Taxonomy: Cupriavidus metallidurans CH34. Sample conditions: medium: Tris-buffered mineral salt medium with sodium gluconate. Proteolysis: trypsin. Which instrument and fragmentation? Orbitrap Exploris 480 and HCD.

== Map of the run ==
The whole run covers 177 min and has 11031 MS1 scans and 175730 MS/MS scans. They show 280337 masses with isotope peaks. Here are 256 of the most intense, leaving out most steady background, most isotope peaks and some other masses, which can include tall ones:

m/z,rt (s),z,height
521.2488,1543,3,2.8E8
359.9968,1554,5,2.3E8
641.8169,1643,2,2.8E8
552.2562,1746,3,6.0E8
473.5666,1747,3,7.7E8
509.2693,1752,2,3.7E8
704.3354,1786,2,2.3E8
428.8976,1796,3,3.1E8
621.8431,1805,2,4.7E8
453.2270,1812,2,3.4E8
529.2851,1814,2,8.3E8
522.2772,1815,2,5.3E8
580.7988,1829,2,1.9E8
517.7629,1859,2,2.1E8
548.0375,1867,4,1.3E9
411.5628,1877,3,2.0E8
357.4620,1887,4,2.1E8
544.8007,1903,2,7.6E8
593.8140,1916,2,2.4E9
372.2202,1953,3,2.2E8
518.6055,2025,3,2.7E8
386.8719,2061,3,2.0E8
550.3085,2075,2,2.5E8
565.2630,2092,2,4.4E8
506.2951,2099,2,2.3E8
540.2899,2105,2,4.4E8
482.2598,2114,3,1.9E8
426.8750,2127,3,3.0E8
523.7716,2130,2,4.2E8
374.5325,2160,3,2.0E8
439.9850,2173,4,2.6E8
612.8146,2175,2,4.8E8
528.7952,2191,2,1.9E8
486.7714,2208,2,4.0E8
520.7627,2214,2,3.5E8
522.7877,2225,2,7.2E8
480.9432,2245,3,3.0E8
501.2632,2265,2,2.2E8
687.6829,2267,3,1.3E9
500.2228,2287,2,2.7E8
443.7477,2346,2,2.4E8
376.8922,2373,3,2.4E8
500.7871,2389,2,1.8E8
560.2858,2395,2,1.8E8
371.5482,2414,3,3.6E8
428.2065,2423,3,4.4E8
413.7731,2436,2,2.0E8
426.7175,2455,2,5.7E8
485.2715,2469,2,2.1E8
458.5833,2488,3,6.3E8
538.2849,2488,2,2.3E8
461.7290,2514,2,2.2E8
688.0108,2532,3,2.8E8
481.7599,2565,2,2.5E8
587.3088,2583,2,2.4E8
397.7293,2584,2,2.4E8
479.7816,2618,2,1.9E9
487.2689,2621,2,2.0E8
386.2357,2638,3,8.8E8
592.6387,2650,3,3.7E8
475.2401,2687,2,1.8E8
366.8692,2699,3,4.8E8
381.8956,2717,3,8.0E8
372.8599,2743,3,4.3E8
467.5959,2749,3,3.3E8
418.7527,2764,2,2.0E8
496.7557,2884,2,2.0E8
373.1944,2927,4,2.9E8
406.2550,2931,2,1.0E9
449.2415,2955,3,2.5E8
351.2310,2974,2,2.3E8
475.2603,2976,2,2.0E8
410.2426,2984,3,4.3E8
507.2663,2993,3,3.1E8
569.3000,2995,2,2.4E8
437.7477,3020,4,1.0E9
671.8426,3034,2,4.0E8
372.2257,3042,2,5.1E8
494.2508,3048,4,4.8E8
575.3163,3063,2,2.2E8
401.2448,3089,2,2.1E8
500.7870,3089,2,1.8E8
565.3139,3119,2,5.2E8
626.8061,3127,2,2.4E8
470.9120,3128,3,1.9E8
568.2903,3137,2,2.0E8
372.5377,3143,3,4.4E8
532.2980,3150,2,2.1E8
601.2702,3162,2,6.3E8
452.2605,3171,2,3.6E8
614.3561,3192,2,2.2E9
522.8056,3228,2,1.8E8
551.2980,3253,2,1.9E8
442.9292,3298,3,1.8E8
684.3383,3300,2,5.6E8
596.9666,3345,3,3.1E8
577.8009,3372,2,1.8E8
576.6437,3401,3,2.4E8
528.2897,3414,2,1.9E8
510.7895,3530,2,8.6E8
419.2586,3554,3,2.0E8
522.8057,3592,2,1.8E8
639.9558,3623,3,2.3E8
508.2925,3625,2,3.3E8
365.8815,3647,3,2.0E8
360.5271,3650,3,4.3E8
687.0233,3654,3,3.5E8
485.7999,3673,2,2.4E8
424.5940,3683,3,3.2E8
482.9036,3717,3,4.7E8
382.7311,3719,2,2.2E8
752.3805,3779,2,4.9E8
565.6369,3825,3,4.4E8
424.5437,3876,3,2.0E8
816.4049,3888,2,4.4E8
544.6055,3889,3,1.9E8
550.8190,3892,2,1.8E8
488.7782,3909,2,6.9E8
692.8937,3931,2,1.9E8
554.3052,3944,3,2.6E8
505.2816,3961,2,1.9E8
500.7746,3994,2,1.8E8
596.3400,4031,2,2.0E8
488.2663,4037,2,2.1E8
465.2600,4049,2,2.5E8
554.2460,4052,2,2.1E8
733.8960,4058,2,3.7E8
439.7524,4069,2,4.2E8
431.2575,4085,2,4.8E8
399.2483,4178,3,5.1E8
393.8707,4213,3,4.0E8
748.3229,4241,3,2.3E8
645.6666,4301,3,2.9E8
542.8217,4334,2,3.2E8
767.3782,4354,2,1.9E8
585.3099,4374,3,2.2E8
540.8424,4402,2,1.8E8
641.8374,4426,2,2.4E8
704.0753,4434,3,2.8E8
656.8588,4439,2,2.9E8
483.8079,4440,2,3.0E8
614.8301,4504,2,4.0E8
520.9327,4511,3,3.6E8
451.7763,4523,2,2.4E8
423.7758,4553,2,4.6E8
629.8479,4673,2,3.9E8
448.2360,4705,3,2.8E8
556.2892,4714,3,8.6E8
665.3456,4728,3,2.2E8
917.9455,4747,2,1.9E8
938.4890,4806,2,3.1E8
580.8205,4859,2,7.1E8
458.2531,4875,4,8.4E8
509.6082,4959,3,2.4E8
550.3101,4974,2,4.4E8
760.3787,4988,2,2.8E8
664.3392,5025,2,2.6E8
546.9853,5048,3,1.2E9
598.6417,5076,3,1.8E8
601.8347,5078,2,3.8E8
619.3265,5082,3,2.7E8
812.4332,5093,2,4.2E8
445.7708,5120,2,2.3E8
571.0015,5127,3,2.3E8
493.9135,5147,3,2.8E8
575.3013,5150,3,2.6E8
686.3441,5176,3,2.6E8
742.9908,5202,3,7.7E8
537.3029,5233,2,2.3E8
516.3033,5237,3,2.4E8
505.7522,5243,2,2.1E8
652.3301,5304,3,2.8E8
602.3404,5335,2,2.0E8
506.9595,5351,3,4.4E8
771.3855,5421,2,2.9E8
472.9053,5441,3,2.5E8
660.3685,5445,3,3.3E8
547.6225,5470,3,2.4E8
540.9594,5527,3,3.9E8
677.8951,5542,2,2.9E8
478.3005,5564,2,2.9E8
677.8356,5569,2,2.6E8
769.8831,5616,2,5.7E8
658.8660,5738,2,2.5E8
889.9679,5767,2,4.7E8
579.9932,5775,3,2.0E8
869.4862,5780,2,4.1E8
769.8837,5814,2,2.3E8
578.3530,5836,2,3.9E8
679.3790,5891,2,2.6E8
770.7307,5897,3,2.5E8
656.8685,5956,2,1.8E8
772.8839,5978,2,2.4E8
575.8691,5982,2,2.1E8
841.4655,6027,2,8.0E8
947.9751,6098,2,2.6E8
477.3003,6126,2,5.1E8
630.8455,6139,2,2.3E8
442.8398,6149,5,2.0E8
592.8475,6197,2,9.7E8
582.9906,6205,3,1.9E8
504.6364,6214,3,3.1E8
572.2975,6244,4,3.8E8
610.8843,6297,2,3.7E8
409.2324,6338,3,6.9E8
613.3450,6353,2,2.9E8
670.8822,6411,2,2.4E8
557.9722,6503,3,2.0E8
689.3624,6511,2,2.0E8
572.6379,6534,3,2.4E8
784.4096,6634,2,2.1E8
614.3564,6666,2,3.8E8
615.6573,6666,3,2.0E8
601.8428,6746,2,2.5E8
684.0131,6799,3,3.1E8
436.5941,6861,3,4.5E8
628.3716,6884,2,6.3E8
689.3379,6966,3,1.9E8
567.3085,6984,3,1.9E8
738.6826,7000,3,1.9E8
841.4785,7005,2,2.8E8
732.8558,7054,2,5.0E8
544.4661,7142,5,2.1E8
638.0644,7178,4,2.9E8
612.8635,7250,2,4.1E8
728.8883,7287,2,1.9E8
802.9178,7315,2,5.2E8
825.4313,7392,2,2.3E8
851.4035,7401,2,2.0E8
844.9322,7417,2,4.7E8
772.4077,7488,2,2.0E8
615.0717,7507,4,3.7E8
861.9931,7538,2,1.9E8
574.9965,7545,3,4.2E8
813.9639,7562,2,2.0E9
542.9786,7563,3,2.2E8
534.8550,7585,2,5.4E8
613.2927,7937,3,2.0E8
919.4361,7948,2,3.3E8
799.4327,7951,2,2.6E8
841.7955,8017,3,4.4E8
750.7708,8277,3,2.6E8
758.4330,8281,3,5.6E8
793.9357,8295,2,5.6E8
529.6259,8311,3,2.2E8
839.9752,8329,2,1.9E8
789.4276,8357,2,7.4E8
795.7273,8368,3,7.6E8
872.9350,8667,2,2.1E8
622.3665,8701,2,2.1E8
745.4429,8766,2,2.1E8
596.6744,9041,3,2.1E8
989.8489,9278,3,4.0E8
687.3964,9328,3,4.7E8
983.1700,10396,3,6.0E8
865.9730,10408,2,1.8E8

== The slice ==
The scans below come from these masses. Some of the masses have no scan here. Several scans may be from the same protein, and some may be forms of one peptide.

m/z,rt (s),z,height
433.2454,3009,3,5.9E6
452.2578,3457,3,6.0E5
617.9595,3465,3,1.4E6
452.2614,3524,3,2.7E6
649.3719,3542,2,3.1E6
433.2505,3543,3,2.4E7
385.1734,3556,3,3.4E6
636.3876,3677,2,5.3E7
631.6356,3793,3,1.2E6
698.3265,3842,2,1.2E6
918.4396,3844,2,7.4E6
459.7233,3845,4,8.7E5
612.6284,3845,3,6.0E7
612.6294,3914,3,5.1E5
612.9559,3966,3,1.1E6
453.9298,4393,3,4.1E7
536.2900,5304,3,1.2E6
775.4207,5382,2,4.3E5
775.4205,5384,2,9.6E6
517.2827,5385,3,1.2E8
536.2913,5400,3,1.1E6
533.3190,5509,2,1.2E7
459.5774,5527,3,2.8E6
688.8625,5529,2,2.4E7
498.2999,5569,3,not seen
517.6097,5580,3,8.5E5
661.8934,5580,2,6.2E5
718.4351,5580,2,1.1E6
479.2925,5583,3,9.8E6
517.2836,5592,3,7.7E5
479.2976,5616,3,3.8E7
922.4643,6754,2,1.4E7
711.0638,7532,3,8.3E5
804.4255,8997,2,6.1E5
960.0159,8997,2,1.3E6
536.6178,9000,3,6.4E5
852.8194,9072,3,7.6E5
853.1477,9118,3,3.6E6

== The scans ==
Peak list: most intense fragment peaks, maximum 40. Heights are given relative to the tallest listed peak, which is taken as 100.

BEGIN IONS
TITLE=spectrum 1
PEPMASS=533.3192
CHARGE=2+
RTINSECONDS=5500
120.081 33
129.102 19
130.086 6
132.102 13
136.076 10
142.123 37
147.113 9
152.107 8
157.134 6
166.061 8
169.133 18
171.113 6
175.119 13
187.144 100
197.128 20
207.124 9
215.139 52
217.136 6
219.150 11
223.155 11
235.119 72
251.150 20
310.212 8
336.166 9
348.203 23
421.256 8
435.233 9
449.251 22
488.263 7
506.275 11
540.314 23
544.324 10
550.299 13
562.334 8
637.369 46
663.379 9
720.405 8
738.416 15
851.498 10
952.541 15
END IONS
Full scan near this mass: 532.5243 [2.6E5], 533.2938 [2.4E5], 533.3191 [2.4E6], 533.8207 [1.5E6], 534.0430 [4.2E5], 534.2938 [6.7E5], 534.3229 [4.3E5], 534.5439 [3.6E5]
Matched peaks: y1+ at 132.10 | y5+ at 540.31 | y6+ at 637.37 | y7+ at 738.42 | y8+ at 851.50 | y9+ at 952.54 | b2+ at 215.14 | b6+ at 663.38 | y7-H2O+ at 720.41 | b2-H2O+ at 197.13 | b3-H2O+ at 310.21 | a2+ at 187.14 | internal-PH-CO at 207.12 | internal-HI-CO at 223.16 | internal-PH at 235.12 | internal-HI at 251.15 | internal-TPH at 336.17 | internal-PHI at 348.20 | internal-PHIS at 435.23 | internal-ITPH at 449.25 | internal-PHISA at 506.28
Proposed peptide: ITITPHISAL
P(correct): 0.99
Protein: 2-ketoacid reductase (ycdW, Q1LS72)

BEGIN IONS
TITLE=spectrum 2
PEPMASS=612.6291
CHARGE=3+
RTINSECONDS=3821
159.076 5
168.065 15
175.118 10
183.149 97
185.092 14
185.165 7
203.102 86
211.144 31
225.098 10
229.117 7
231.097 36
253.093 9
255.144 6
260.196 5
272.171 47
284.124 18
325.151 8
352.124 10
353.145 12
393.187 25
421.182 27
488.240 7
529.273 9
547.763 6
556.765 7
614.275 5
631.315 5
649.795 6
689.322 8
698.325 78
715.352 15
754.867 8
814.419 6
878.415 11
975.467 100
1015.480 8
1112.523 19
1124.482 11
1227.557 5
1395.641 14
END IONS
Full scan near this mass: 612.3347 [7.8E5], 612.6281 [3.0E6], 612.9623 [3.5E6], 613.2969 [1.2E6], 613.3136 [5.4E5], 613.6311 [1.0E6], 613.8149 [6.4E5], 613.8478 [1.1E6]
Matched peaks: y1+ at 175.12 | y2+ at 272.17 | y4+ at 529.27 | y5+ at 715.35 | y6+ at 878.42 | y7+ at 975.47 | y7++ at 488.24 | y8+ at 1112.52 | y8++ at 556.77 | y9+ at 1227.56 | y9++ at 614.28 | y10++ at 649.80 | y11+ at 1395.64 | y11++ at 698.33 | y12++ at 754.87 | b2+ at 231.10 | y2-NH3+ at 255.14 | y8-H2O++ at 547.76 | y11-H2O++ at 689.32 | a2+ at 203.10 | internal-PL-CO at 183.15 | internal-PL at 211.14 | internal-DH-CO at 225.10 | internal-DH at 253.09 | internal-PAD at 284.12 | internal-PADH at 421.18 | internal-PLPADH at 631.32
Proposed peptide: TEPLPADHPYWQEPR
P(correct): 0.99
Protein: 2-ketoacid reductase (ycdW, Q1LS72)

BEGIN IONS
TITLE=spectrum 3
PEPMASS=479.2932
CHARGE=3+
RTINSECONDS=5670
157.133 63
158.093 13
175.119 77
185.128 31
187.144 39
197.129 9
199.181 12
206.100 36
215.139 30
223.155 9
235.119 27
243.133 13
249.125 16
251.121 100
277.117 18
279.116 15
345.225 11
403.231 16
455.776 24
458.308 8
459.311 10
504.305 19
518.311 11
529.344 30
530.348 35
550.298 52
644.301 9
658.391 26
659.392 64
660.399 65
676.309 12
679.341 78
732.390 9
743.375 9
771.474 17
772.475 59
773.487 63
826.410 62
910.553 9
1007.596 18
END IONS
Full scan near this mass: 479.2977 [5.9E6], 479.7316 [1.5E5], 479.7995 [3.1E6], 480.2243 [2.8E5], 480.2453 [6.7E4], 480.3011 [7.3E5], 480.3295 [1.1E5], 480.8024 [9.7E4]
Relative to scan 1, this peptide measures about 370.23 Da heavier. Shared peaks include that scan's b2+. Moved by the same mass: that scan's y5+ to 910.55 (y8+ here), y6+ to 1007.60 (y9+ here).
Matched peaks: y1+ at 175.12 | y6+ at 660.40 | y7+ at 773.49 | y8+ at 910.55 | y8++ at 455.78 | y9+ at 1007.60 | y9++ at 504.31 | b2+ at 215.14 | y1-NH3+ at 158.09 | b2-H2O+ at 197.13 | a2+ at 187.14
Proposed peptide: ITITPHISALTLR
P(correct): 0.99
Protein: 2-ketoacid reductase (ycdW, Q1LS72)
Probably co-isolated: ALIEALGLR/2 at m/z 478.30, with b2+ at 185.13 | y3+ at 345.23 | y4+ at 458.31 | y5+ at 529.34 | y6+ at 658.39 | y7+ at 771.47

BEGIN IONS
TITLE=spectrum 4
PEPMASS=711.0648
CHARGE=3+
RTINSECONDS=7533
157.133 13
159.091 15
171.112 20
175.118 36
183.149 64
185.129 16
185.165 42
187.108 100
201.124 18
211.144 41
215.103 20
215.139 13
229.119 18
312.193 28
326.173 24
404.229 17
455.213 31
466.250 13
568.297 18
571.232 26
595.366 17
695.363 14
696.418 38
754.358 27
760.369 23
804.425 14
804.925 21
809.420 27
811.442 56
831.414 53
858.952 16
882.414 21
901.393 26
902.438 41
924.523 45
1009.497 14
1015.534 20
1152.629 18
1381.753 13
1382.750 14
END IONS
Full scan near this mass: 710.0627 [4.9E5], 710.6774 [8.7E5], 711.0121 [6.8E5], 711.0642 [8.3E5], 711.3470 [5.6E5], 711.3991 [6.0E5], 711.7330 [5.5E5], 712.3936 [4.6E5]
Matched peaks: y1+ at 175.12 | y5+ at 595.37 | y6+ at 696.42 | y7+ at 811.44 | y8+ at 924.52 | y10+ at 1152.63 | y12+ at 1381.75 | y14++ at 804.43 | a2+ at 185.17 | internal-PLT at 312.19 | internal-PETQD at 571.23 | y14++ 13C at 804.93 | y12+ 13C at 1382.75
Proposed peptide: VLPLTPETQDIIDTGLLHR
P(correct): 0.90
Protein: 2-ketoacid reductase (ycdW, Q1LS72)

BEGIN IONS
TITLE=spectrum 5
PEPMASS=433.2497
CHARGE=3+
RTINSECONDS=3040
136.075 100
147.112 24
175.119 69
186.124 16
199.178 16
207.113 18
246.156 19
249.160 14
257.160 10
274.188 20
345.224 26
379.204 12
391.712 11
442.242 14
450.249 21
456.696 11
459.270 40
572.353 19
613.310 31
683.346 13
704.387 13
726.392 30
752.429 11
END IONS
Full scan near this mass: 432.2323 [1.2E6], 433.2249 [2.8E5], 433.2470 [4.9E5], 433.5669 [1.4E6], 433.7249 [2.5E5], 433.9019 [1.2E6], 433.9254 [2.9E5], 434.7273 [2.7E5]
Matched peaks: y1+ at 175.12 | y2+ at 246.16 | y3+ at 345.22 | y4+ at 459.27 | y5+ at 572.35 | b4+ at 379.20 | b5+ at 450.25 | b6+ at 613.31 | b7+ at 726.39 | y4-NH3+ at 442.24 | imm. Y at 136.08
Proposed peptide: LAHGAYLINVAR
P(correct): 0.99
Protein: 2-ketoacid reductase (ycdW, Q1LS72)

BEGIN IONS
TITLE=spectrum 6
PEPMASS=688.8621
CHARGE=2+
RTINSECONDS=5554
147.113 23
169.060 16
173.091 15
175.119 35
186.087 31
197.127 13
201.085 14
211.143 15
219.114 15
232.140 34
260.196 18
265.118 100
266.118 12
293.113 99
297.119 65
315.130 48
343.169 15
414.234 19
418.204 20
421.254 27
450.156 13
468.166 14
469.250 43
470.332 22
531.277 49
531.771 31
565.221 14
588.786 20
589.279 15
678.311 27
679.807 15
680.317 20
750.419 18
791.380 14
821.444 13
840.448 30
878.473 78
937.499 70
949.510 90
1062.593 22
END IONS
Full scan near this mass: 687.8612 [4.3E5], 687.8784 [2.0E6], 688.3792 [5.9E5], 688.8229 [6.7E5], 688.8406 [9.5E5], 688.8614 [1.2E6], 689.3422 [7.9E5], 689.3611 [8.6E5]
Matched peaks: y1+ at 175.12 | y3+ at 421.25 | y6+ at 750.42 | y7+ at 821.44 | y8+ at 878.47 | y9+ at 949.51 | y10+ at 1062.59 | b3+ at 315.13 | b2-H2O+ at 169.06 | b3-H2O+ at 297.12
Proposed peptide: EGQIAGATLDVFR
P(correct): 0.99
Protein: 2-ketoacid reductase (ycdW, Q1LS72)

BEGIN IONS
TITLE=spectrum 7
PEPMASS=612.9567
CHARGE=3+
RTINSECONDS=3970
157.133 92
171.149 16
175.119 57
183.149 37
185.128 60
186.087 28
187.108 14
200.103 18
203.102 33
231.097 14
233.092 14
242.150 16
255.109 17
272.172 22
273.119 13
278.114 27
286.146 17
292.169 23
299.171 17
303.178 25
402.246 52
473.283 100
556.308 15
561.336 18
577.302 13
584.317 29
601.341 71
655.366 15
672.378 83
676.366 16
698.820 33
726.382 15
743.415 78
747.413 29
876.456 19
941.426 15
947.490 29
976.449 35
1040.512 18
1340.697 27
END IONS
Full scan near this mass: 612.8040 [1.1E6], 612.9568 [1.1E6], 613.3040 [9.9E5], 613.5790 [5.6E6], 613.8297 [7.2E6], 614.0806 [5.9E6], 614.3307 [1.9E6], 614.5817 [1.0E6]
Relative to scan 2, the neutral mass is about 0.98 Da heavier. Recurring here: that scan's b2+, y1+ and y2+. Moved by the same mass, divided by the ion's charge: scan 2's y7+ to 976.45, y11++ to 698.82.
Matched peaks: y1+ at 175.12 | y2+ at 272.17 | y7+ at 976.45 | y11++ at 698.82 | b2+ at 231.10 | a2+ at 203.10
Proposed peptide: TEPLPADHPYWQ[+0.9840]EPR
P(correct): 0.70
Protein: 2-ketoacid reductase (ycdW, Q1LS72), if the peptide is right

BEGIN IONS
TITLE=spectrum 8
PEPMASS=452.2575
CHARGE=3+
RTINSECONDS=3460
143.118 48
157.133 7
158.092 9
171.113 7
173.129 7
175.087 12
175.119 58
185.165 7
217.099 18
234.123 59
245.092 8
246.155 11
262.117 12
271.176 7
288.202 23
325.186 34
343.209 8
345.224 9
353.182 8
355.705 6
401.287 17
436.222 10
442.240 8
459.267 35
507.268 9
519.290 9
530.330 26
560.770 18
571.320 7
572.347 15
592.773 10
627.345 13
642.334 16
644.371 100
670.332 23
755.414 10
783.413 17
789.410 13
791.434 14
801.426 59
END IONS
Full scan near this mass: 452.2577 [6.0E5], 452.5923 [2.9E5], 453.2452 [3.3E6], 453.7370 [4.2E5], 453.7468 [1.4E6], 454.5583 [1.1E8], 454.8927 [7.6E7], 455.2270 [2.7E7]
Against scan 5, this peptide measures about 57.02 Da heavier. The peaks in common include that scan's y1+, y2+, y3+, y4+ and y5+. Shifted by that mass: scan 5's b5+ to 507.27, b6+ to 670.33, b7+ to 783.41.
Matched peaks: y1+ at 175.12 | y2+ at 246.16 | y3+ at 345.22 | y4+ at 459.27 | y5+ at 572.35 | b1+ at 171.11 | b5+ at 507.27 | b6+ at 670.33 | b7+ at 783.41 | y1-NH3+ at 158.09 | y4-NH3+ at 442.24 | a1+ at 143.12 | a6+ at 642.33 | a7+ at 755.41
Proposed peptide: [+57.0215]-LAHGAYLINVAR
P(correct): 0.60
Not ruled out: LAH[+57.0215]GAYLINVAR 0.25
Protein: 2-ketoacid reductase (ycdW, Q1LS72)

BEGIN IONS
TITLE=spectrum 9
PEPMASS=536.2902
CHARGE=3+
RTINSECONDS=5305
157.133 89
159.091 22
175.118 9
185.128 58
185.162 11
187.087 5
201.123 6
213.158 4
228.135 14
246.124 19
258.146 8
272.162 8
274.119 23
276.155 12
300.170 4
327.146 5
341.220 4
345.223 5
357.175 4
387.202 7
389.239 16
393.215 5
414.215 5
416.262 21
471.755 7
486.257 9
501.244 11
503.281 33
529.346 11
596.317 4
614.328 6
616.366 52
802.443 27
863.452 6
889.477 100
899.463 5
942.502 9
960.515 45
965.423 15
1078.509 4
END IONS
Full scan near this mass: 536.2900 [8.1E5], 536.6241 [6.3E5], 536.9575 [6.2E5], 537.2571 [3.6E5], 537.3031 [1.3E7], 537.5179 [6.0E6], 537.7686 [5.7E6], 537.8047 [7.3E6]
Matched peaks: y1+ at 175.12 | y3+ at 345.22 | y4+ at 416.26 | y5+ at 529.35 | b8+ at 965.42 | b9+ at 1078.51
Proposed peptide: GQH[+57.0215]LVEEDLLAAVR
P(correct): 0.15
Not ruled out: [+57.0215]-GQHLVEEDLLAAVR 0.05; GQHLVEED[+57.0215]LLAAVR 0.05
Protein: 2-ketoacid reductase (ycdW, Q1LS72), if the peptide is right

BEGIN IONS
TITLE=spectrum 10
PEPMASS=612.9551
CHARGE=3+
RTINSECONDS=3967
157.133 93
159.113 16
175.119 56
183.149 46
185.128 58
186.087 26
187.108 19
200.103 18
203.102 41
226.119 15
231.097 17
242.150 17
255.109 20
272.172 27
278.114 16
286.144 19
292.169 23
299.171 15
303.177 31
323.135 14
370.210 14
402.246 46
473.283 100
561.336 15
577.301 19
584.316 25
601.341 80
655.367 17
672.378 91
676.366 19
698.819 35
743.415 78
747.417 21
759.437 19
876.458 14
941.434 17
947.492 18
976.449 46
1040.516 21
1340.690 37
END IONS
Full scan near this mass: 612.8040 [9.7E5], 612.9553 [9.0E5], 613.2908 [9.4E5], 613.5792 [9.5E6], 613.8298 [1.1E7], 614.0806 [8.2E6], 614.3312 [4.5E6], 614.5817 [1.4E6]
Against scan 2, this peptide measures about 0.98 Da heavier. The peaks in common include scan 2's b2+, y1+ and y2+. Moved by the same mass, divided by the ion's charge: that scan's y7+ to 976.45, y11++ to 698.82.
Matched peaks: y1+ at 175.12 | y2+ at 272.17 | y7+ at 976.45 | y11++ at 698.82 | b2+ at 231.10 | a2+ at 203.10
Proposed peptide: TEPLPADHPYWQ[+0.9840]EPR
P(correct): 0.65
Protein: 2-ketoacid reductase (ycdW, Q1LS72), if the peptide is right

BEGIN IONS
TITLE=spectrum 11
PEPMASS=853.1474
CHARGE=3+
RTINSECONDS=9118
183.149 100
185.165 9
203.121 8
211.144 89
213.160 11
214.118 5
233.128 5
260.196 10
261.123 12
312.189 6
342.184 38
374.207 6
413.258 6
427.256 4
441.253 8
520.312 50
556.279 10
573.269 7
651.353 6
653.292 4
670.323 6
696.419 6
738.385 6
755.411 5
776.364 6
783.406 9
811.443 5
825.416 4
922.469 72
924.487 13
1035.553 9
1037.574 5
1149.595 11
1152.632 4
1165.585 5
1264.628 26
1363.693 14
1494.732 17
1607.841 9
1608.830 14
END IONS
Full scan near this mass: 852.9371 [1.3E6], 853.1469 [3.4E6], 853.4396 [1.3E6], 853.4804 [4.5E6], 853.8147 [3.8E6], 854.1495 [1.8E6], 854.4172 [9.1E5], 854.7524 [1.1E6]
Compared with scan 4, the neutral mass is about 426.25 Da heavier. The peaks in common include scan 4's y6+, y7+ and y10+.
Matched peaks: y6+ at 696.42 | y7+ at 811.44 | y10+ at 1152.63 | y14+ at 1607.84 | b2+ at 213.16 | b4+ at 427.26 | a2+ at 185.17
Proposed peptide: VLVN[+0.9840]VLPLTPETQDIIDTGLLHR
P(correct): 0.65
Protein: 2-ketoacid reductase (ycdW, Q1LS72), if the peptide is right

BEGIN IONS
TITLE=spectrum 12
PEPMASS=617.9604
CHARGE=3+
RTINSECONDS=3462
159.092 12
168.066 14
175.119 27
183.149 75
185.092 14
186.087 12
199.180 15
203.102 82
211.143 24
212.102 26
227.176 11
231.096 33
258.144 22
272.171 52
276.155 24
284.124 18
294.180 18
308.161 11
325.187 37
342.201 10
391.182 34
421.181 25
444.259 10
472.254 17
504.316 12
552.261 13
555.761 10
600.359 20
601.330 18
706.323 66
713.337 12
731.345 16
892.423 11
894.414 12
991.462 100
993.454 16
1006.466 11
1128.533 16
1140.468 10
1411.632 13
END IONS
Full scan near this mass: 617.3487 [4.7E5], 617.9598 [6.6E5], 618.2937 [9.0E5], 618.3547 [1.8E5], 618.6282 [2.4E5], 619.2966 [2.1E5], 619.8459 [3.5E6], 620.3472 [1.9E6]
Against scan 2, the neutral mass is about 15.99 Da heavier. Recurring here: that scan's b2+, y1+ and y2+. Moved by the same mass: scan 2's y5+ to 731.35, y6+ to 894.41, y7+ to 991.46, y8+ to 1128.53, y11+ to 1411.63.
Matched peaks: y1+ at 175.12 | y2+ at 272.17 | y5+ at 731.35 | y6+ at 894.41 | y7+ at 991.46 | y8+ at 1128.53 | y11+ at 1411.63 | y11++ at 706.32 | b2+ at 231.10 | y5-H2O+ at 713.34 | y8-H2O++ at 555.76 | b10-H2O++ at 552.26 | a2+ at 203.10 | internal-PL-CO at 183.15 | internal-PL at 211.14 | internal-PAD at 284.12 | internal-PADH at 421.18 | imm. W at 159.09
Proposed peptide: TEPLPADHPYW[+15.9949]QEPR
P(correct): 0.70
Protein: 2-ketoacid reductase (ycdW, Q1LS72), if the peptide is right

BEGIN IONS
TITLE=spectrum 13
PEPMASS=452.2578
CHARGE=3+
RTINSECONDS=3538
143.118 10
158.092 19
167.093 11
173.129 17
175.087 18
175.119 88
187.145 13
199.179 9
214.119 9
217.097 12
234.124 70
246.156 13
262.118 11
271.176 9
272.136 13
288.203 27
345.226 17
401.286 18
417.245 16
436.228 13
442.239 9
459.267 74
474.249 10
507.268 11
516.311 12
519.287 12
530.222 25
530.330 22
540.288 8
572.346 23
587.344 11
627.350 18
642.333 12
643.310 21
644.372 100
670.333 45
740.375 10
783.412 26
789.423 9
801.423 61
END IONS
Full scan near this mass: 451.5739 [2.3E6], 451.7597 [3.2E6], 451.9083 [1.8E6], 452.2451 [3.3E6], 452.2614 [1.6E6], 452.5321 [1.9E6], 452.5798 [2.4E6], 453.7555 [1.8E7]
Relative to scan 5, this peptide measures about 57.02 Da heavier. The peaks in common include that scan's y1+, y2+, y3+, y4+ and y5+. Moved by the same mass: that scan's b4+ to 436.23, b5+ to 507.27, b6+ to 670.33, b7+ to 783.41.
Matched peaks: y1+ at 175.12 | y2+ at 246.16 | y3+ at 345.23 | y4+ at 459.27 | y5+ at 572.35 | b4+ at 436.23 | b5+ at 507.27 | b6+ at 670.33 | b7+ at 783.41 | y1-NH3+ at 158.09 | y4-NH3+ at 442.24 | a1+ at 143.12 | a6+ at 642.33
Proposed peptide: [+57.0215]-LAHGAYLINVAR
P(correct): 0.50
Not ruled out: LAH[+57.0215]GAYLINVAR 0.20
Protein: 2-ketoacid reductase (ycdW, Q1LS72), if the peptide is right

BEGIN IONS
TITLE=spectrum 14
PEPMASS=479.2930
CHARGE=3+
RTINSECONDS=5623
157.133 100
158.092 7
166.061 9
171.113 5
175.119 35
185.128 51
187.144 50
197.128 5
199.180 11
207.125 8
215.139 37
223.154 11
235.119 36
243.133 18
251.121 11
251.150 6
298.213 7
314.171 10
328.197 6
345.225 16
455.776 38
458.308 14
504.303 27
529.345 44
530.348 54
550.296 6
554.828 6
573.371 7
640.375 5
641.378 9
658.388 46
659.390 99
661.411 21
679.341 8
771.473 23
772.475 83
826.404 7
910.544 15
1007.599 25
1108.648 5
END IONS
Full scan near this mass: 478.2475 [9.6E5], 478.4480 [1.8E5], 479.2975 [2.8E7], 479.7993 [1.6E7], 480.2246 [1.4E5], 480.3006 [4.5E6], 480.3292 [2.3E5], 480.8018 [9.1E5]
The same precursor as scan 3. Recurring here: scan 3's b2+, y1+, y8+, y8++, y9+ and y9++.
Matched peaks: y1+ at 175.12 | y5+ at 573.37 | y8+ at 910.54 | y8++ at 455.78 | y9+ at 1007.60 | y9++ at 504.30 | y10+ at 1108.65 | y10++ at 554.83 | b2+ at 215.14 | y1-NH3+ at 158.09 | b2-H2O+ at 197.13 | a2+ at 187.14
Proposed peptide: ITITPHISALTLR
P(correct): 0.99
Protein: 2-ketoacid reductase (ycdW, Q1LS72)
Probably co-isolated: ALIEALGLR/2 at m/z 478.30, with b2+ at 185.13 | b3+ at 298.21 | y3+ at 345.23 | y4+ at 458.31 | y5+ at 529.35 | y6+ at 658.39 | y7+ at 771.47

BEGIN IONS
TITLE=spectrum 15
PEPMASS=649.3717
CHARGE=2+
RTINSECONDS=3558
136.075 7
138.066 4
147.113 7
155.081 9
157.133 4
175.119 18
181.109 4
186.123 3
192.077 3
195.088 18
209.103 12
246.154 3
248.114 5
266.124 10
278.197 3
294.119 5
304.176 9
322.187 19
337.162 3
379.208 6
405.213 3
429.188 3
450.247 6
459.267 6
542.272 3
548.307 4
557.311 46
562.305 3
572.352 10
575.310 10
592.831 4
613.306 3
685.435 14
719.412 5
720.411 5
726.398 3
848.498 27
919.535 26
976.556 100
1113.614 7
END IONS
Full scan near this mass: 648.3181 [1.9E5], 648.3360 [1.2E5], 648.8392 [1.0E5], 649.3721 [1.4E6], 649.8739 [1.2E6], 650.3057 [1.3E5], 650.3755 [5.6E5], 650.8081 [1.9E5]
The same neutral mass as scan 5, at another charge, but 9 min later. Recurring here: scan 5's b4+, b5+, b6+, b7+, y1+, y2+, y4+ and y5+.
Matched peaks: y1+ at 175.12 | y2+ at 246.15 | y4+ at 459.27 | y5+ at 572.35 | y6+ at 685.44 | y7+ at 848.50 | y8+ at 919.54 | y9+ at 976.56 | y10+ at 1113.61 | y10++ at 557.31 | y11++ at 592.83 | b3+ at 322.19 | b4+ at 379.21 | b5+ at 450.25 | b6+ at 613.31 | b7+ at 726.40 | b3-H2O+ at 304.18 | a2+ at 157.13 | internal-AH-CO at 181.11 | internal-HG at 195.09 | internal-AH at 209.10 | internal-AHG at 266.12 | internal-AHGA at 337.16 | internal-GAYL at 405.21 | internal-HGAY at 429.19 | imm. Y at 136.08
Proposed peptide: LAHGAYLINVAR
P(correct): 0.99
Protein: 2-ketoacid reductase (ycdW, Q1LS72)

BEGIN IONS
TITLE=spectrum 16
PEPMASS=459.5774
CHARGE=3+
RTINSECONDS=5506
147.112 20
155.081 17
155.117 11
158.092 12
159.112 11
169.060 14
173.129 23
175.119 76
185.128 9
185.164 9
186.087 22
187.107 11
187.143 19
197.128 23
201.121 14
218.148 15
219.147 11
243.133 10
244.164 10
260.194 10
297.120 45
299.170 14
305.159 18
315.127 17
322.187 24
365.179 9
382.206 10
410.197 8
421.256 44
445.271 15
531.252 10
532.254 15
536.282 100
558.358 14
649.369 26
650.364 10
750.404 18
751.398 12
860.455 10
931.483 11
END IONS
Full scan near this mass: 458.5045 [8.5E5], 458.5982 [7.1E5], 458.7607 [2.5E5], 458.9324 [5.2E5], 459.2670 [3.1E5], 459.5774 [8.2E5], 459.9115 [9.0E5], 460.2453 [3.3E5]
The same neutral mass as scan 6, at another charge. Shared peaks include scan 6's b3+, y1+ and y3+.
Matched peaks: y1+ at 175.12 | y2+ at 322.19 | y3+ at 421.26 | y4+ at 536.28 | y5+ at 649.37 | b3+ at 315.13 | y1-NH3+ at 158.09 | y2-NH3+ at 305.16 | y8-H2O+ at 860.46 | b2-H2O+ at 169.06 | b3-H2O+ at 297.12 | internal-IA at 185.13 | internal-GQ at 186.09 | internal-GQI at 299.17
Proposed peptide: EGQIAGATLDVFR
P(correct): 0.99
Protein: 2-ketoacid reductase (ycdW, Q1LS72)

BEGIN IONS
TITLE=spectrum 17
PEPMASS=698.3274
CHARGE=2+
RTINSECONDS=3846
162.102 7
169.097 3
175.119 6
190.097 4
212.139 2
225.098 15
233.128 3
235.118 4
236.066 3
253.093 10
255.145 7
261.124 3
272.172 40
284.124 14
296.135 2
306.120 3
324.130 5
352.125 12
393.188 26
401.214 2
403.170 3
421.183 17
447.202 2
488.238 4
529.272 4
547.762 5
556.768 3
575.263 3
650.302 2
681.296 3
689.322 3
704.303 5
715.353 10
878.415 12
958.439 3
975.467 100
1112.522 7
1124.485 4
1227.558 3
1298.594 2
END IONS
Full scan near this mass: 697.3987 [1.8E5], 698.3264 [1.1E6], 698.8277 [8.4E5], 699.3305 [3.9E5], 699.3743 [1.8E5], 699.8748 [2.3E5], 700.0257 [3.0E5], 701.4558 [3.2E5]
Compared with scan 2, this peptide measures about 440.23 Da lighter. Recurring here: scan 2's y4+, y5+, y6+, y7+, y7++, y8+, y8++ and y9+.
Matched peaks: y1+ at 175.12 | y2+ at 272.17 | y3+ at 401.21 | y4+ at 529.27 | y5+ at 715.35 | y6+ at 878.42 | y7+ at 975.47 | y7++ at 488.24 | y8+ at 1112.52 | y8++ at 556.77 | y9+ at 1227.56 | y10+ at 1298.59 | b2+ at 169.10 | b3+ at 284.12 | b4+ at 421.18 | b6+ at 681.30 | b9+ at 1124.49 | y2-NH3+ at 255.15 | y7-NH3+ at 958.44 | y8-H2O++ at 547.76 | b4-H2O+ at 403.17 | a4+ at 393.19 | prec-H2O++ at 689.32 | internal-DH-CO at 225.10 | internal-PY-CO at 233.13 | internal-HP at 235.12 | internal-DH at 253.09 | internal-PY at 261.12 | internal-ADH at 324.13 | internal-PYW at 447.20 | internal-PYWQ at 575.26 | internal-PYWQE at 704.30
Proposed peptide: PADHPYWQEPR
P(correct): 0.99
Protein: 2-ketoacid reductase (ycdW, Q1LS72)

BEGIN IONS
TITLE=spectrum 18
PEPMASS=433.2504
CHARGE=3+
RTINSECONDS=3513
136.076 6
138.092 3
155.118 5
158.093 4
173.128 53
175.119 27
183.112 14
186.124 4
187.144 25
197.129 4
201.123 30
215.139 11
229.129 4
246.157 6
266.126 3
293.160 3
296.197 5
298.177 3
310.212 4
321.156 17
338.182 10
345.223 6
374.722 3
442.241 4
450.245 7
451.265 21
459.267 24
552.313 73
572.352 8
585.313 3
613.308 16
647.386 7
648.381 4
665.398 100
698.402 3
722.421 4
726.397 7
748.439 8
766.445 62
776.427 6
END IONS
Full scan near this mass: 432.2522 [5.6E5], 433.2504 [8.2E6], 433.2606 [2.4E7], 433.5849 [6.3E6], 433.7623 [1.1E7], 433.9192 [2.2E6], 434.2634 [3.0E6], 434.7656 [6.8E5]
Same neutral mass as scan 15, at another charge. Recurring here: scan 15's b5+, b6+, b7+, y1+, y2+, y4+ and y5+.
Matched peaks: y1+ at 175.12 | y2+ at 246.16 | y3+ at 345.22 | y4+ at 459.27 | y5+ at 572.35 | b5+ at 450.25 | b6+ at 613.31 | b7+ at 726.40 | y1-NH3+ at 158.09 | y2-NH3+ at 229.13 | y4-NH3+ at 442.24 | a6+ at 585.31 | a7+ at 698.40 | imm. Y at 136.08
Proposed peptide: LAHGAYLINVAR
P(correct): 0.99
Protein: 2-ketoacid reductase (ycdW, Q1LS72)
Probably co-isolated: VTLTIYR/2 at m/z 433.26, with b2+ at 201.12 | y2+ at 338.18 | y3+ at 451.27 | y4+ at 552.31 | y5+ at 665.40 | y6+ at 766.45

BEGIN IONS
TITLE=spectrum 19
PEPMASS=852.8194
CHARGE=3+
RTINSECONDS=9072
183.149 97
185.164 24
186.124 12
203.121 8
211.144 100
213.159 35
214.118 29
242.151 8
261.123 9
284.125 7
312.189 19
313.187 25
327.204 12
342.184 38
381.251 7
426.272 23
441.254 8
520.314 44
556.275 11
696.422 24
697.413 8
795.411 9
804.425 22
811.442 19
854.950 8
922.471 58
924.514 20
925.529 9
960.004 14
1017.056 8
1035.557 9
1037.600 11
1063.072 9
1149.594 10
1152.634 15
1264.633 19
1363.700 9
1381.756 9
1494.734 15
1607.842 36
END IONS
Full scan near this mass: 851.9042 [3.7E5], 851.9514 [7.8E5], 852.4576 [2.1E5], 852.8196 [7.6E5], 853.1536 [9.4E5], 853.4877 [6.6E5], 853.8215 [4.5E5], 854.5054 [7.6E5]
Relative to scan 4, the neutral mass is about 425.26 Da heavier. Shared peaks include scan 4's y6+, y7+, y8+, y10+, y12+ and y14++.
Matched peaks: y6+ at 696.42 | y7+ at 811.44 | y8+ at 924.51 | y9+ at 1037.60 | y10+ at 1152.63 | y12+ at 1381.76 | y14+ at 1607.84 | y14++ at 804.43 | y15++ at 854.95 | y17++ at 960.00 | b2+ at 213.16 | b4+ at 426.27 | y14-H2O++ at 795.41 | a2+ at 185.16 | internal-VNV at 313.19 | internal-LVN at 327.20
Proposed peptide: VLVNVLPLTPETQDIIDTGLLHR
P(correct): 0.98
Protein: 2-ketoacid reductase (ycdW, Q1LS72)

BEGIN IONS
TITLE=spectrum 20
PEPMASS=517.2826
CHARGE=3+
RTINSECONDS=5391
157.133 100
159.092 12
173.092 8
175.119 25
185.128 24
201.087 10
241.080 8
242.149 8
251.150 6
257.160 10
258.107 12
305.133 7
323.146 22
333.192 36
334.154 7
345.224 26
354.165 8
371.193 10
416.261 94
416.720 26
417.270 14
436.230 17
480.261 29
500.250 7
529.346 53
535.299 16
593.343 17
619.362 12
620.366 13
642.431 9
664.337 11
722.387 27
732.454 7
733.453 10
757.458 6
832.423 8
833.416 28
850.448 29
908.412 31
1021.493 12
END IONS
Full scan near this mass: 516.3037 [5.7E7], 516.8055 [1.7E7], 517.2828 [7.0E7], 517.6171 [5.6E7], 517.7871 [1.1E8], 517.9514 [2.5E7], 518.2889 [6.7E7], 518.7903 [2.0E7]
Matched peaks: y1+ at 175.12 | y3+ at 345.22 | y4+ at 416.26 | y5+ at 529.35 | y6+ at 642.43 | y7+ at 757.46 | b3+ at 323.15 | b4+ at 436.23 | b5+ at 535.30 | b6+ at 664.34 | b8+ at 908.41 | b9+ at 1021.49 | y2-NH3+ at 257.16 | b3-H2O+ at 305.13 | internal-AAV at 242.15 | internal-HL at 251.15
Proposed peptide: GQHLVEEDLLAAVR
P(correct): 0.99
Protein: 2-ketoacid reductase (ycdW, Q1LS72)
Probably co-isolated: ALQEIFWK/2 at m/z 517.79, with b2+ at 185.13 | y2+ at 333.19 | y3+ at 480.26 | y4+ at 593.34 | y5+ at 722.39 | y6+ at 850.45

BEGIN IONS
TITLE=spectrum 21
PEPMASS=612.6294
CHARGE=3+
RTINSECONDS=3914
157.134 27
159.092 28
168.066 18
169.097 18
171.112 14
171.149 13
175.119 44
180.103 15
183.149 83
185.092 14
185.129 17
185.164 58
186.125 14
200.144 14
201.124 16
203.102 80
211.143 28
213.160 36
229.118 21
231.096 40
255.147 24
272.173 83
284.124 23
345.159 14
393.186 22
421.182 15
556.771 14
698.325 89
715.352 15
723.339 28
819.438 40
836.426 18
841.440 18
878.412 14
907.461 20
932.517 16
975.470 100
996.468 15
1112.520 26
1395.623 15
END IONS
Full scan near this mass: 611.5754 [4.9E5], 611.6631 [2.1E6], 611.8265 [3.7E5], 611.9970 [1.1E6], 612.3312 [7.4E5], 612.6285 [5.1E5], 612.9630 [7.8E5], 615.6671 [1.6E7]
The same precursor as scan 2, but 2 min later. Shared peaks include that scan's y2+, y5+, y6+, y7+, y8+, y8++, y11+ and y11++.
Matched peaks: y1+ at 175.12 | y2+ at 272.17 | y5+ at 715.35 | y6+ at 878.41 | y7+ at 975.47 | y8+ at 1112.52 | y8++ at 556.77 | y11+ at 1395.62 | y11++ at 698.33 | b2+ at 231.10 | y2-NH3+ at 255.15 | a2+ at 203.10 | internal-PA at 169.10 | internal-PL-CO at 183.15 | internal-PL at 211.14 | internal-PAD at 284.12 | internal-PADH at 421.18 | imm. W at 159.09
Proposed peptide: TEPLPADHPYWQEPR
P(correct): 0.99
Protein: 2-ketoacid reductase (ycdW, Q1LS72)

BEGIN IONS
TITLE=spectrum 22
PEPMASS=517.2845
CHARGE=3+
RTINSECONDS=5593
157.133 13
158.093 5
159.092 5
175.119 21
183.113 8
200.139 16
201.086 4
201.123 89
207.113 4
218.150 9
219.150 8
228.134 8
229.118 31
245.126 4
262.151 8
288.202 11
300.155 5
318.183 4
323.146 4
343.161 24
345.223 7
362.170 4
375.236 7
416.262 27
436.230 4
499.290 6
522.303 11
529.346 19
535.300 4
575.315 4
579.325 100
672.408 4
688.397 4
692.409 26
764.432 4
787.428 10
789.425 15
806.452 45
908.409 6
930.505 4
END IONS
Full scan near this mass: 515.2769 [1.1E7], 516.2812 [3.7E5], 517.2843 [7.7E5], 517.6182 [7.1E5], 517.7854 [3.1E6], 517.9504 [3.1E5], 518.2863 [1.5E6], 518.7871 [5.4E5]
The same precursor as scan 20, but 3 min later. Recurring here: scan 20's b3+, b4+, b5+, b8+, y1+, y3+, y4+ and y5+.
Matched peaks: y1+ at 175.12 | y3+ at 345.22 | y4+ at 416.26 | y5+ at 529.35 | b3+ at 323.15 | b4+ at 436.23 | b5+ at 535.30 | b8+ at 908.41 | a2+ at 158.09
Proposed peptide: GQHLVEEDLLAAVR
P(correct): 0.99
Protein: 2-ketoacid reductase (ycdW, Q1LS72)
Probably co-isolated: DLNIGFISR/2 at m/z 517.78, with b2+ at 229.12 | y2+ at 262.15 | b3+ at 343.16 | y3+ at 375.24 | y4+ at 522.30 | y5+ at 579.33 | y6+ at 692.41 | y7+ at 806.45

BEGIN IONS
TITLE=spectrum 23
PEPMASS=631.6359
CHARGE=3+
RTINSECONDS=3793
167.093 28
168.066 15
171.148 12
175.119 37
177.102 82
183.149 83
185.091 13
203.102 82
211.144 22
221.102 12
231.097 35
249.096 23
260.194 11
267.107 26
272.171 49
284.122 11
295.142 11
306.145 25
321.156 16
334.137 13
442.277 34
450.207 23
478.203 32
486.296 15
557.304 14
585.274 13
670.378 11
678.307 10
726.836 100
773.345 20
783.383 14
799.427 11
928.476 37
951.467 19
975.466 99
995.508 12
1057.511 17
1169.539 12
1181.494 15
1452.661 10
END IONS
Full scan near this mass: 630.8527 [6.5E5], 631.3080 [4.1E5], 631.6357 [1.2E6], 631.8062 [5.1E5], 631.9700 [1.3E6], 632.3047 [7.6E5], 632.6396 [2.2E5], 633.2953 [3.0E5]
Compared with scan 21, the neutral mass is about 57.02 Da heavier. The peaks in common include that scan's b2+, y1+, y2+ and y7+. Shifted by that mass, divided by the ion's charge: scan 21's y8+ to 1169.54, y8++ to 585.27, y11+ to 1452.66, y11++ to 726.84.
Matched peaks: y1+ at 175.12 | y2+ at 272.17 | y7+ at 975.47 | y8+ at 1169.54 | y8++ at 585.27 | y10++ at 678.31 | y11+ at 1452.66 | y11++ at 726.84 | y12++ at 783.38 | b2+ at 231.10 | a2+ at 203.10 | internal-PL-CO at 183.15 | internal-PL at 211.14 | internal-PAD at 284.12 | internal-PADH[+57.0215] at 478.20
Proposed peptide: TEPLPADH[+57.0215]PYWQEPR
P(correct): 0.90
Protein: 2-ketoacid reductase (ycdW, Q1LS72)

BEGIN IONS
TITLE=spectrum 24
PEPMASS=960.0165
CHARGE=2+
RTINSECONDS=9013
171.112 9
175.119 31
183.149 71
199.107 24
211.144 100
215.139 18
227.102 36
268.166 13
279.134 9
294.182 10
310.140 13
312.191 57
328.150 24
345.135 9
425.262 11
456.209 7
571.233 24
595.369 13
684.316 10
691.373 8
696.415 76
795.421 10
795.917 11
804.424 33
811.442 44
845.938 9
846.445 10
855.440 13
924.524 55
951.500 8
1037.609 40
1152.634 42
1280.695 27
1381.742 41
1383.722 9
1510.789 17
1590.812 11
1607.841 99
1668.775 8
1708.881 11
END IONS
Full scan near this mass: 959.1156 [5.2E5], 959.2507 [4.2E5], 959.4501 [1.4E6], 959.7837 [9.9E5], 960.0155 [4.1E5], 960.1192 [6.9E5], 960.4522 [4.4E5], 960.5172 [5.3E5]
Relative to scan 4, this peptide measures about 212.15 Da lighter. Shared peaks include scan 4's y1+, y5+, y6+, y7+, y8+, y10+, y12+ and y14++.
Matched peaks: y1+ at 175.12 | y3+ at 425.26 | y5+ at 595.37 | y6+ at 696.42 | y7+ at 811.44 | y8+ at 924.52 | y9+ at 1037.61 | y10+ at 1152.63 | y11+ at 1280.70 | y12+ at 1381.74 | y12++ at 691.37 | y13+ at 1510.79 | y14++ at 804.42 | y15+ at 1708.88 | b2+ at 211.14 | b3+ at 312.19 | b15+ at 1607.84 | y14-H2O++ at 795.42 | y15-H2O++ at 845.94 | b3-H2O+ at 294.18 | b15-NH3+ at 1590.81 | a2+ at 183.15 | prec-NH3++ at 951.50 | internal-GL at 171.11 | internal-TP at 199.11 | internal-LT at 215.14 | internal-PE at 227.10 | internal-TPE-H2O at 310.14 | internal-TPE at 328.15 | internal-PETQ at 456.21 | internal-PETQD at 571.23 | internal-PETQDI at 684.32 | y14-H2O++ 13C at 795.92 | y15-H2O++ 13C at 846.45
Proposed peptide: PLTPETQDIIDTGLLHR
P(correct): 0.99
Protein: 2-ketoacid reductase (ycdW, Q1LS72)

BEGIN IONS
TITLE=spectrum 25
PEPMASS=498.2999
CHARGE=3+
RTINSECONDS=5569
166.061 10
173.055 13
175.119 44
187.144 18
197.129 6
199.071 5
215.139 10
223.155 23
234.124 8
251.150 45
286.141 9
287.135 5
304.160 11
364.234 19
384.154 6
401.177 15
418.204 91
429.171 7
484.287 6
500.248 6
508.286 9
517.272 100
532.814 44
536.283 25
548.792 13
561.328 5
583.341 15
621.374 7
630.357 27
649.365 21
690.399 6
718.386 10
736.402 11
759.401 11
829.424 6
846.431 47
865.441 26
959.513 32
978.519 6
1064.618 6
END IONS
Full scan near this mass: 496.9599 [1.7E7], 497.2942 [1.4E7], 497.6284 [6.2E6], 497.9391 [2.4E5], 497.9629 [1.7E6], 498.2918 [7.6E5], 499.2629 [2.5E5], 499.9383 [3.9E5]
Against scan 3, the neutral mass is about 57.02 Da heavier. Recurring here: scan 3's b2+ and y1+. Moved by the same mass, divided by the ion's charge: scan 3's y8++ to 484.29, y9+ to 1064.62, y9++ to 532.81.
Matched peaks: y1+ at 175.12 | y8++ at 484.29 | y9+ at 1064.62 | y9++ at 532.81 | y10++ at 583.34 | y12++ at 690.40 | b2+ at 215.14 | b2-H2O+ at 197.13 | a2+ at 187.14
Proposed peptide: ITITPH[+57.0215]ISALTLR
P(correct): 0.70
Protein: 2-ketoacid reductase (ycdW, Q1LS72), if the peptide is right

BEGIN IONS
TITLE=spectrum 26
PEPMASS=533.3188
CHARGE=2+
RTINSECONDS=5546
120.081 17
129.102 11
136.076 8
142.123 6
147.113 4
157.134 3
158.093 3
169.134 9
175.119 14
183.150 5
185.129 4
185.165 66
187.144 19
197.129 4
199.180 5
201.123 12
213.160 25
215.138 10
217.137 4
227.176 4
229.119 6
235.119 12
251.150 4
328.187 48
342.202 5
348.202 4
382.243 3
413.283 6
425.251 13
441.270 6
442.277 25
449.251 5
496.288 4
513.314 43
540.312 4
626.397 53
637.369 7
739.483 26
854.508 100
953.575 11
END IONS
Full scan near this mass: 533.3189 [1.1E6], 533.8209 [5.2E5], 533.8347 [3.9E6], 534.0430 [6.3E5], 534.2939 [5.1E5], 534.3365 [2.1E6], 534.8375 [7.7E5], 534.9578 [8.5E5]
The same precursor as scan 1. Recurring here: scan 1's b2+, y5+ and y6+.
Matched peaks: y5+ at 540.31 | y6+ at 637.37 | b2+ at 215.14 | y2-H2O+ at 185.13 | b2-H2O+ at 197.13 | a2+ at 187.14
Proposed peptide: ITITPHISAL
P(correct): 0.65
Protein: 2-ketoacid reductase (ycdW, Q1LS72), if the peptide is right

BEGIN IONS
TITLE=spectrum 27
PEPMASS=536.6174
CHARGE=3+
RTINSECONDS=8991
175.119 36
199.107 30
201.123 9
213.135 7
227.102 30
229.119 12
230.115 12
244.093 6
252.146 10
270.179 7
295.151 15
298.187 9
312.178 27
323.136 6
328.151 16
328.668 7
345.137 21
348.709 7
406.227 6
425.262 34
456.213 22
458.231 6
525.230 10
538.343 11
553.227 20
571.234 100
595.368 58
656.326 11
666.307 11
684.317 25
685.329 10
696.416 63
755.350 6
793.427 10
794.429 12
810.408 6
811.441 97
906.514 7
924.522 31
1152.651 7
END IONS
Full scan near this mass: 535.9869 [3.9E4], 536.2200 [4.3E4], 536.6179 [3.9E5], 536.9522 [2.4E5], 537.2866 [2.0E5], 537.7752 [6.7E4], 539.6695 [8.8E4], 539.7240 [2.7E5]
Compared with scan 24, this peptide measures about 311.19 Da lighter. Shared peaks include that scan's y1+, y3+, y5+, y6+, y7+, y8+ and y10+.
Matched peaks: y1+ at 175.12 | y2+ at 312.18 | y3+ at 425.26 | y3++ at 213.14 | y4+ at 538.34 | y5+ at 595.37 | y5++ at 298.19 | y6+ at 696.42 | y6++ at 348.71 | y7+ at 811.44 | y7++ at 406.23 | y8+ at 924.52 | y10+ at 1152.65 | b2+ at 227.10 | b3+ at 328.15 | b4+ at 456.21 | b5+ at 571.23 | b6+ at 684.32 | y2-NH3+ at 295.15 | y7-H2O+ at 793.43 | y7-NH3+ at 794.43 | y8-H2O+ at 906.51 | b5-H2O+ at 553.23 | b6-H2O+ at 666.31 | a2+ at 199.11 | a6+ at 656.33 | internal-DI-CO at 201.12 | internal-DI at 229.12 | internal-TQ at 230.12 | internal-QD at 244.09
Proposed peptide: PETQDIIDTGLLHR
P(correct): 0.99
Protein: 2-ketoacid reductase (ycdW, Q1LS72)

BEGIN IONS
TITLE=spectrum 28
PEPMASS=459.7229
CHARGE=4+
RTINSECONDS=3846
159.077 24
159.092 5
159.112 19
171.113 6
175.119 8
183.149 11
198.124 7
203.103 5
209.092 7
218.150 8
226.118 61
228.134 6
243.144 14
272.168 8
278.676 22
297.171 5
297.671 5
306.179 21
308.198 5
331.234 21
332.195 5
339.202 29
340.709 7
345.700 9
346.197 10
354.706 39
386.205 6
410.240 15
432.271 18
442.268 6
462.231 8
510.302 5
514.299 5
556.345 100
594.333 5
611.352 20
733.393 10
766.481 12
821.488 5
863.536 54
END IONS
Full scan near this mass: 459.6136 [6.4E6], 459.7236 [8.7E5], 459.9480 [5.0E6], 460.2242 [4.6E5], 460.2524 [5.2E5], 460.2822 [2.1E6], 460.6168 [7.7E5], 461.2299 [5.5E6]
Matched peaks: y1+ at 175.12 | y2+ at 272.17 | a2+ at 203.10 | imm. W at 159.09
Proposed peptide: TEPLPADHPYWQEPR
P(correct): 0.60
Protein: 2-ketoacid reductase (ycdW, Q1LS72), if the peptide is right
Probably co-isolated: TGLNKPPIPQLAK/3 at m/z 459.61, with b2+ at 159.08 | y2+ at 218.15 | y3+ at 331.23 | b4+ at 386.21 | b5+ at 514.30 | y5+ at 556.35 | b6+ at 611.35 | y7+ at 766.48 | b8+ at 821.49 | y8+ at 863.54

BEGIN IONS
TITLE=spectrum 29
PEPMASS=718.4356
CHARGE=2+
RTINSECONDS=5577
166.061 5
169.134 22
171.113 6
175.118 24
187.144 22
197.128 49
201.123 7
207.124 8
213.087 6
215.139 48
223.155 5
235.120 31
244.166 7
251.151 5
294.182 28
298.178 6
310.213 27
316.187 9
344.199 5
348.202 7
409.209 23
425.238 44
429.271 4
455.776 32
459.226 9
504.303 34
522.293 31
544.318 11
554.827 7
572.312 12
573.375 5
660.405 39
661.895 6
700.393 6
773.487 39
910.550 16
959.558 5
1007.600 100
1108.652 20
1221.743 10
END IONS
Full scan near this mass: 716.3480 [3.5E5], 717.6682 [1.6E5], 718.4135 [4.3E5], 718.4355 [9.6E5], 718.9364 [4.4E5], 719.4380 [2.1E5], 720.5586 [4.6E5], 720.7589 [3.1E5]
Same neutral mass as scan 14, in a different charge state. Recurring here: that scan's y1+, y5+, y8+, y8++, y9+, y9++, y10+ and y10++.
Matched peaks: y1+ at 175.12 | y5+ at 573.38 | y6+ at 660.41 | y7+ at 773.49 | y8+ at 910.55 | y8++ at 455.78 | y9+ at 1007.60 | y9++ at 504.30 | y10+ at 1108.65 | y10++ at 554.83 | y11+ at 1221.74 | y12++ at 661.90 | b2+ at 215.14 | b4+ at 429.27 | b2-H2O+ at 197.13 | b3-H2O+ at 310.21 | a2+ at 187.14 | internal-IS at 201.12 | internal-PH-CO at 207.12 | internal-HI-CO at 223.16 | internal-PH at 235.12 | internal-HI at 251.15 | internal-TIT-H2O at 298.18 | internal-TIT at 316.19 | internal-PHI at 348.20
Proposed peptide: ITITPHISALTLR
P(correct): 0.99
Protein: 2-ketoacid reductase (ycdW, Q1LS72)

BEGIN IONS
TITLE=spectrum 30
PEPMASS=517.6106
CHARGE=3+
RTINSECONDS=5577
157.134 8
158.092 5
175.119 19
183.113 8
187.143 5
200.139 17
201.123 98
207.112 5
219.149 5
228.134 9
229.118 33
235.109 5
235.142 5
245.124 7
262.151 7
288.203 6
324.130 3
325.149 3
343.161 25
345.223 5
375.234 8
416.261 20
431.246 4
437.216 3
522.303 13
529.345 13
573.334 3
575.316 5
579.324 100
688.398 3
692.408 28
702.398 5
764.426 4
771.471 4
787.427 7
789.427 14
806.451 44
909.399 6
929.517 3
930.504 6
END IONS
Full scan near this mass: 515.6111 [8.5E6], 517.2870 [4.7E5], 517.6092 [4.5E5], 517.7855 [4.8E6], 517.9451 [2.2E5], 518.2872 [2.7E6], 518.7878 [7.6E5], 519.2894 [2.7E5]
Against scan 22, this peptide measures about 0.98 Da heavier. The peaks in common include scan 22's y1+, y3+, y4+ and y5+. Moved by the same mass: that scan's b3+ to 324.13, b4+ to 437.22, b8+ to 909.40.
Matched peaks: y1+ at 175.12 | y3+ at 345.22 | y4+ at 416.26 | y5+ at 529.35 | b3+ at 324.13 | b4+ at 437.22 | b8+ at 909.40 | y1-NH3+ at 158.09
Proposed peptide: GQ[+0.9840]HLVEEDLLAAVR
P(correct): 0.85
Protein: 2-ketoacid reductase (ycdW, Q1LS72)

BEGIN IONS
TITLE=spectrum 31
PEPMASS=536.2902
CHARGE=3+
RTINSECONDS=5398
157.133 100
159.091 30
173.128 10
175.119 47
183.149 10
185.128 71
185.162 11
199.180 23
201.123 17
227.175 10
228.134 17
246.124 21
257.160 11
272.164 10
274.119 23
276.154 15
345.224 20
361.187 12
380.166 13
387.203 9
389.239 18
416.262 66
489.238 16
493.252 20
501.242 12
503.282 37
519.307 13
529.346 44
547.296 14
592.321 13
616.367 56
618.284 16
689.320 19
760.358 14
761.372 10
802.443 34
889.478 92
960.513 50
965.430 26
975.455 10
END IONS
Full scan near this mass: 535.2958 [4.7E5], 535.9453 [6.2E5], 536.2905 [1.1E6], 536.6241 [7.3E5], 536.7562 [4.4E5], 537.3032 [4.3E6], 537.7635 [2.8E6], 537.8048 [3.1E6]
Matched peaks: y1+ at 175.12 | y3+ at 345.22 | y4+ at 416.26 | y5+ at 529.35 | b3+ at 380.17 | b4+ at 493.25 | b5+ at 592.32 | b6++ at 361.19 | b8+ at 965.43 | y2-NH3+ at 257.16
Proposed peptide: GQH[+57.0215]LVEEDLLAAVR
P(correct): 0.45
Not ruled out: [+57.0215]-GQHLVEEDLLAAVR 0.25
Protein: 2-ketoacid reductase (ycdW, Q1LS72), if the peptide is right

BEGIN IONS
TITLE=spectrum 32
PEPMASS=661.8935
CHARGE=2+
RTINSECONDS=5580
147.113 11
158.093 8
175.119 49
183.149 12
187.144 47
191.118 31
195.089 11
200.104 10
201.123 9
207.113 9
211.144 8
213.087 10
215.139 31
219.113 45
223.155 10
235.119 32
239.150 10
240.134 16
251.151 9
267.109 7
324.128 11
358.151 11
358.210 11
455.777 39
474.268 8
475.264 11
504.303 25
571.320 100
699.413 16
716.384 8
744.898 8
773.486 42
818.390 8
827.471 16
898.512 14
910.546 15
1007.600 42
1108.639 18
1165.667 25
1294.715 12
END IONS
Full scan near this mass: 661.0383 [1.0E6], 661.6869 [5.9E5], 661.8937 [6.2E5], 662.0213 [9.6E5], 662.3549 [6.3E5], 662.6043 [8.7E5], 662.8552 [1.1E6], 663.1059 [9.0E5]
Compared with scan 29, this peptide measures about 113.08 Da lighter. The two peak together, so the shorter may have broken off the longer in the ion source. Recurring here: scan 29's y1+, y7+, y8+, y8++, y9+, y9++ and y10+.
Matched peaks: y1+ at 175.12 | y7+ at 773.49 | y8+ at 910.55 | y8++ at 455.78 | y9+ at 1007.60 | y9++ at 504.30 | y10+ at 1108.64 | b2+ at 215.14 | y1-NH3+ at 158.09 | a2+ at 187.14
Proposed peptide: TITPHISALTLR
P(correct): 0.90
Protein: 2-ketoacid reductase (ycdW, Q1LS72)

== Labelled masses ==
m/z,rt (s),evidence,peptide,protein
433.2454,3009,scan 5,LAHGAYLINVAR,ycdW
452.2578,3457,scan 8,[+57.0215]-LAHGAYLINVAR (site uncertain),ycdW
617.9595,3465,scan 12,TEPLPADHPYW[+15.9949]QEPR (uncertain),"ycdW, if the peptide is right"
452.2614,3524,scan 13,[+57.0215]-LAHGAYLINVAR (uncertain),"ycdW, if the peptide is right"
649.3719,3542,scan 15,LAHGAYLINVAR,ycdW
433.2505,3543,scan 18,LAHGAYLINVAR,ycdW
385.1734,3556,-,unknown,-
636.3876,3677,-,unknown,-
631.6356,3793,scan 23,TEPLPADH[+57.0215]PYWQEPR,ycdW
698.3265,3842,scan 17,PADHPYWQEPR,ycdW
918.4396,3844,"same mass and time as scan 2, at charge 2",TEPLPADHPYWQEPR,ycdW
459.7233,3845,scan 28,TEPLPADHPYWQEPR (uncertain),"ycdW, if the peptide is right"
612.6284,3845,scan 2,TEPLPADHPYWQEPR,ycdW
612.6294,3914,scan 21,TEPLPADHPYWQEPR,ycdW
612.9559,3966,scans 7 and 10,TEPLPADHPYWQ[+0.9840]EPR (uncertain),"ycdW, if the peptide is right"
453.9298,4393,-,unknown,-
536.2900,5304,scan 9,GQH[+57.0215]LVEEDLLAAVR (only a guess),"ycdW, if the peptide is right"
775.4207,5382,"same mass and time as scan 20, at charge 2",GQHLVEEDLLAAVR,ycdW
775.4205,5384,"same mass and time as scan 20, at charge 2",GQHLVEEDLLAAVR,ycdW
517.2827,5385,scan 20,GQHLVEEDLLAAVR,ycdW
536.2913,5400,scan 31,GQH[+57.0215]LVEEDLLAAVR (only a guess),"ycdW, if the peptide is right"
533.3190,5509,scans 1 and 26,ITITPHISAL,ycdW
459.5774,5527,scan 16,EGQIAGATLDVFR,ycdW
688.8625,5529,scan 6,EGQIAGATLDVFR,ycdW
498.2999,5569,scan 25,ITITPH[+57.0215]ISALTLR (uncertain),"ycdW, if the peptide is right"
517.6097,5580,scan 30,GQ[+0.9840]HLVEEDLLAAVR,ycdW
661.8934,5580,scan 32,TITPHISALTLR,ycdW
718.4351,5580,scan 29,ITITPHISALTLR,ycdW
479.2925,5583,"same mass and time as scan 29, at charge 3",ITITPHISALTLR,ycdW
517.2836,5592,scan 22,GQHLVEEDLLAAVR,ycdW
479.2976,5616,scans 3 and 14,ITITPHISALTLR,ycdW
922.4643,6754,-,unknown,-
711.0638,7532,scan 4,VLPLTPETQDIIDTGLLHR,ycdW
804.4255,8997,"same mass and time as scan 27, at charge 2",PETQDIIDTGLLHR,ycdW
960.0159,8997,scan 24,PLTPETQDIIDTGLLHR,ycdW
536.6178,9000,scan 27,PETQDIIDTGLLHR,ycdW
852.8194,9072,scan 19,VLVNVLPLTPETQDIIDTGLLHR,ycdW
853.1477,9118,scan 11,VLVN[+0.9840]VLPLTPETQDIIDTGLLHR (uncertain),"ycdW, if the peptide is right"

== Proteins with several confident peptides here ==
- Scans 1, 2, 3, 4, 5, 6, 8, 14, 15, 16, 17, 18, 19, 20, 21, 22, 23, 24, 27, 29, 30 and 32: 12 peptides of 2-ketoacid reductase (ycdW, Q1LS72). These scans cover residues 194-283 of its 313 residues. Scans 7, 9, 10, 11, 12, 13, 25, 26, 28 and 31 may belong here too.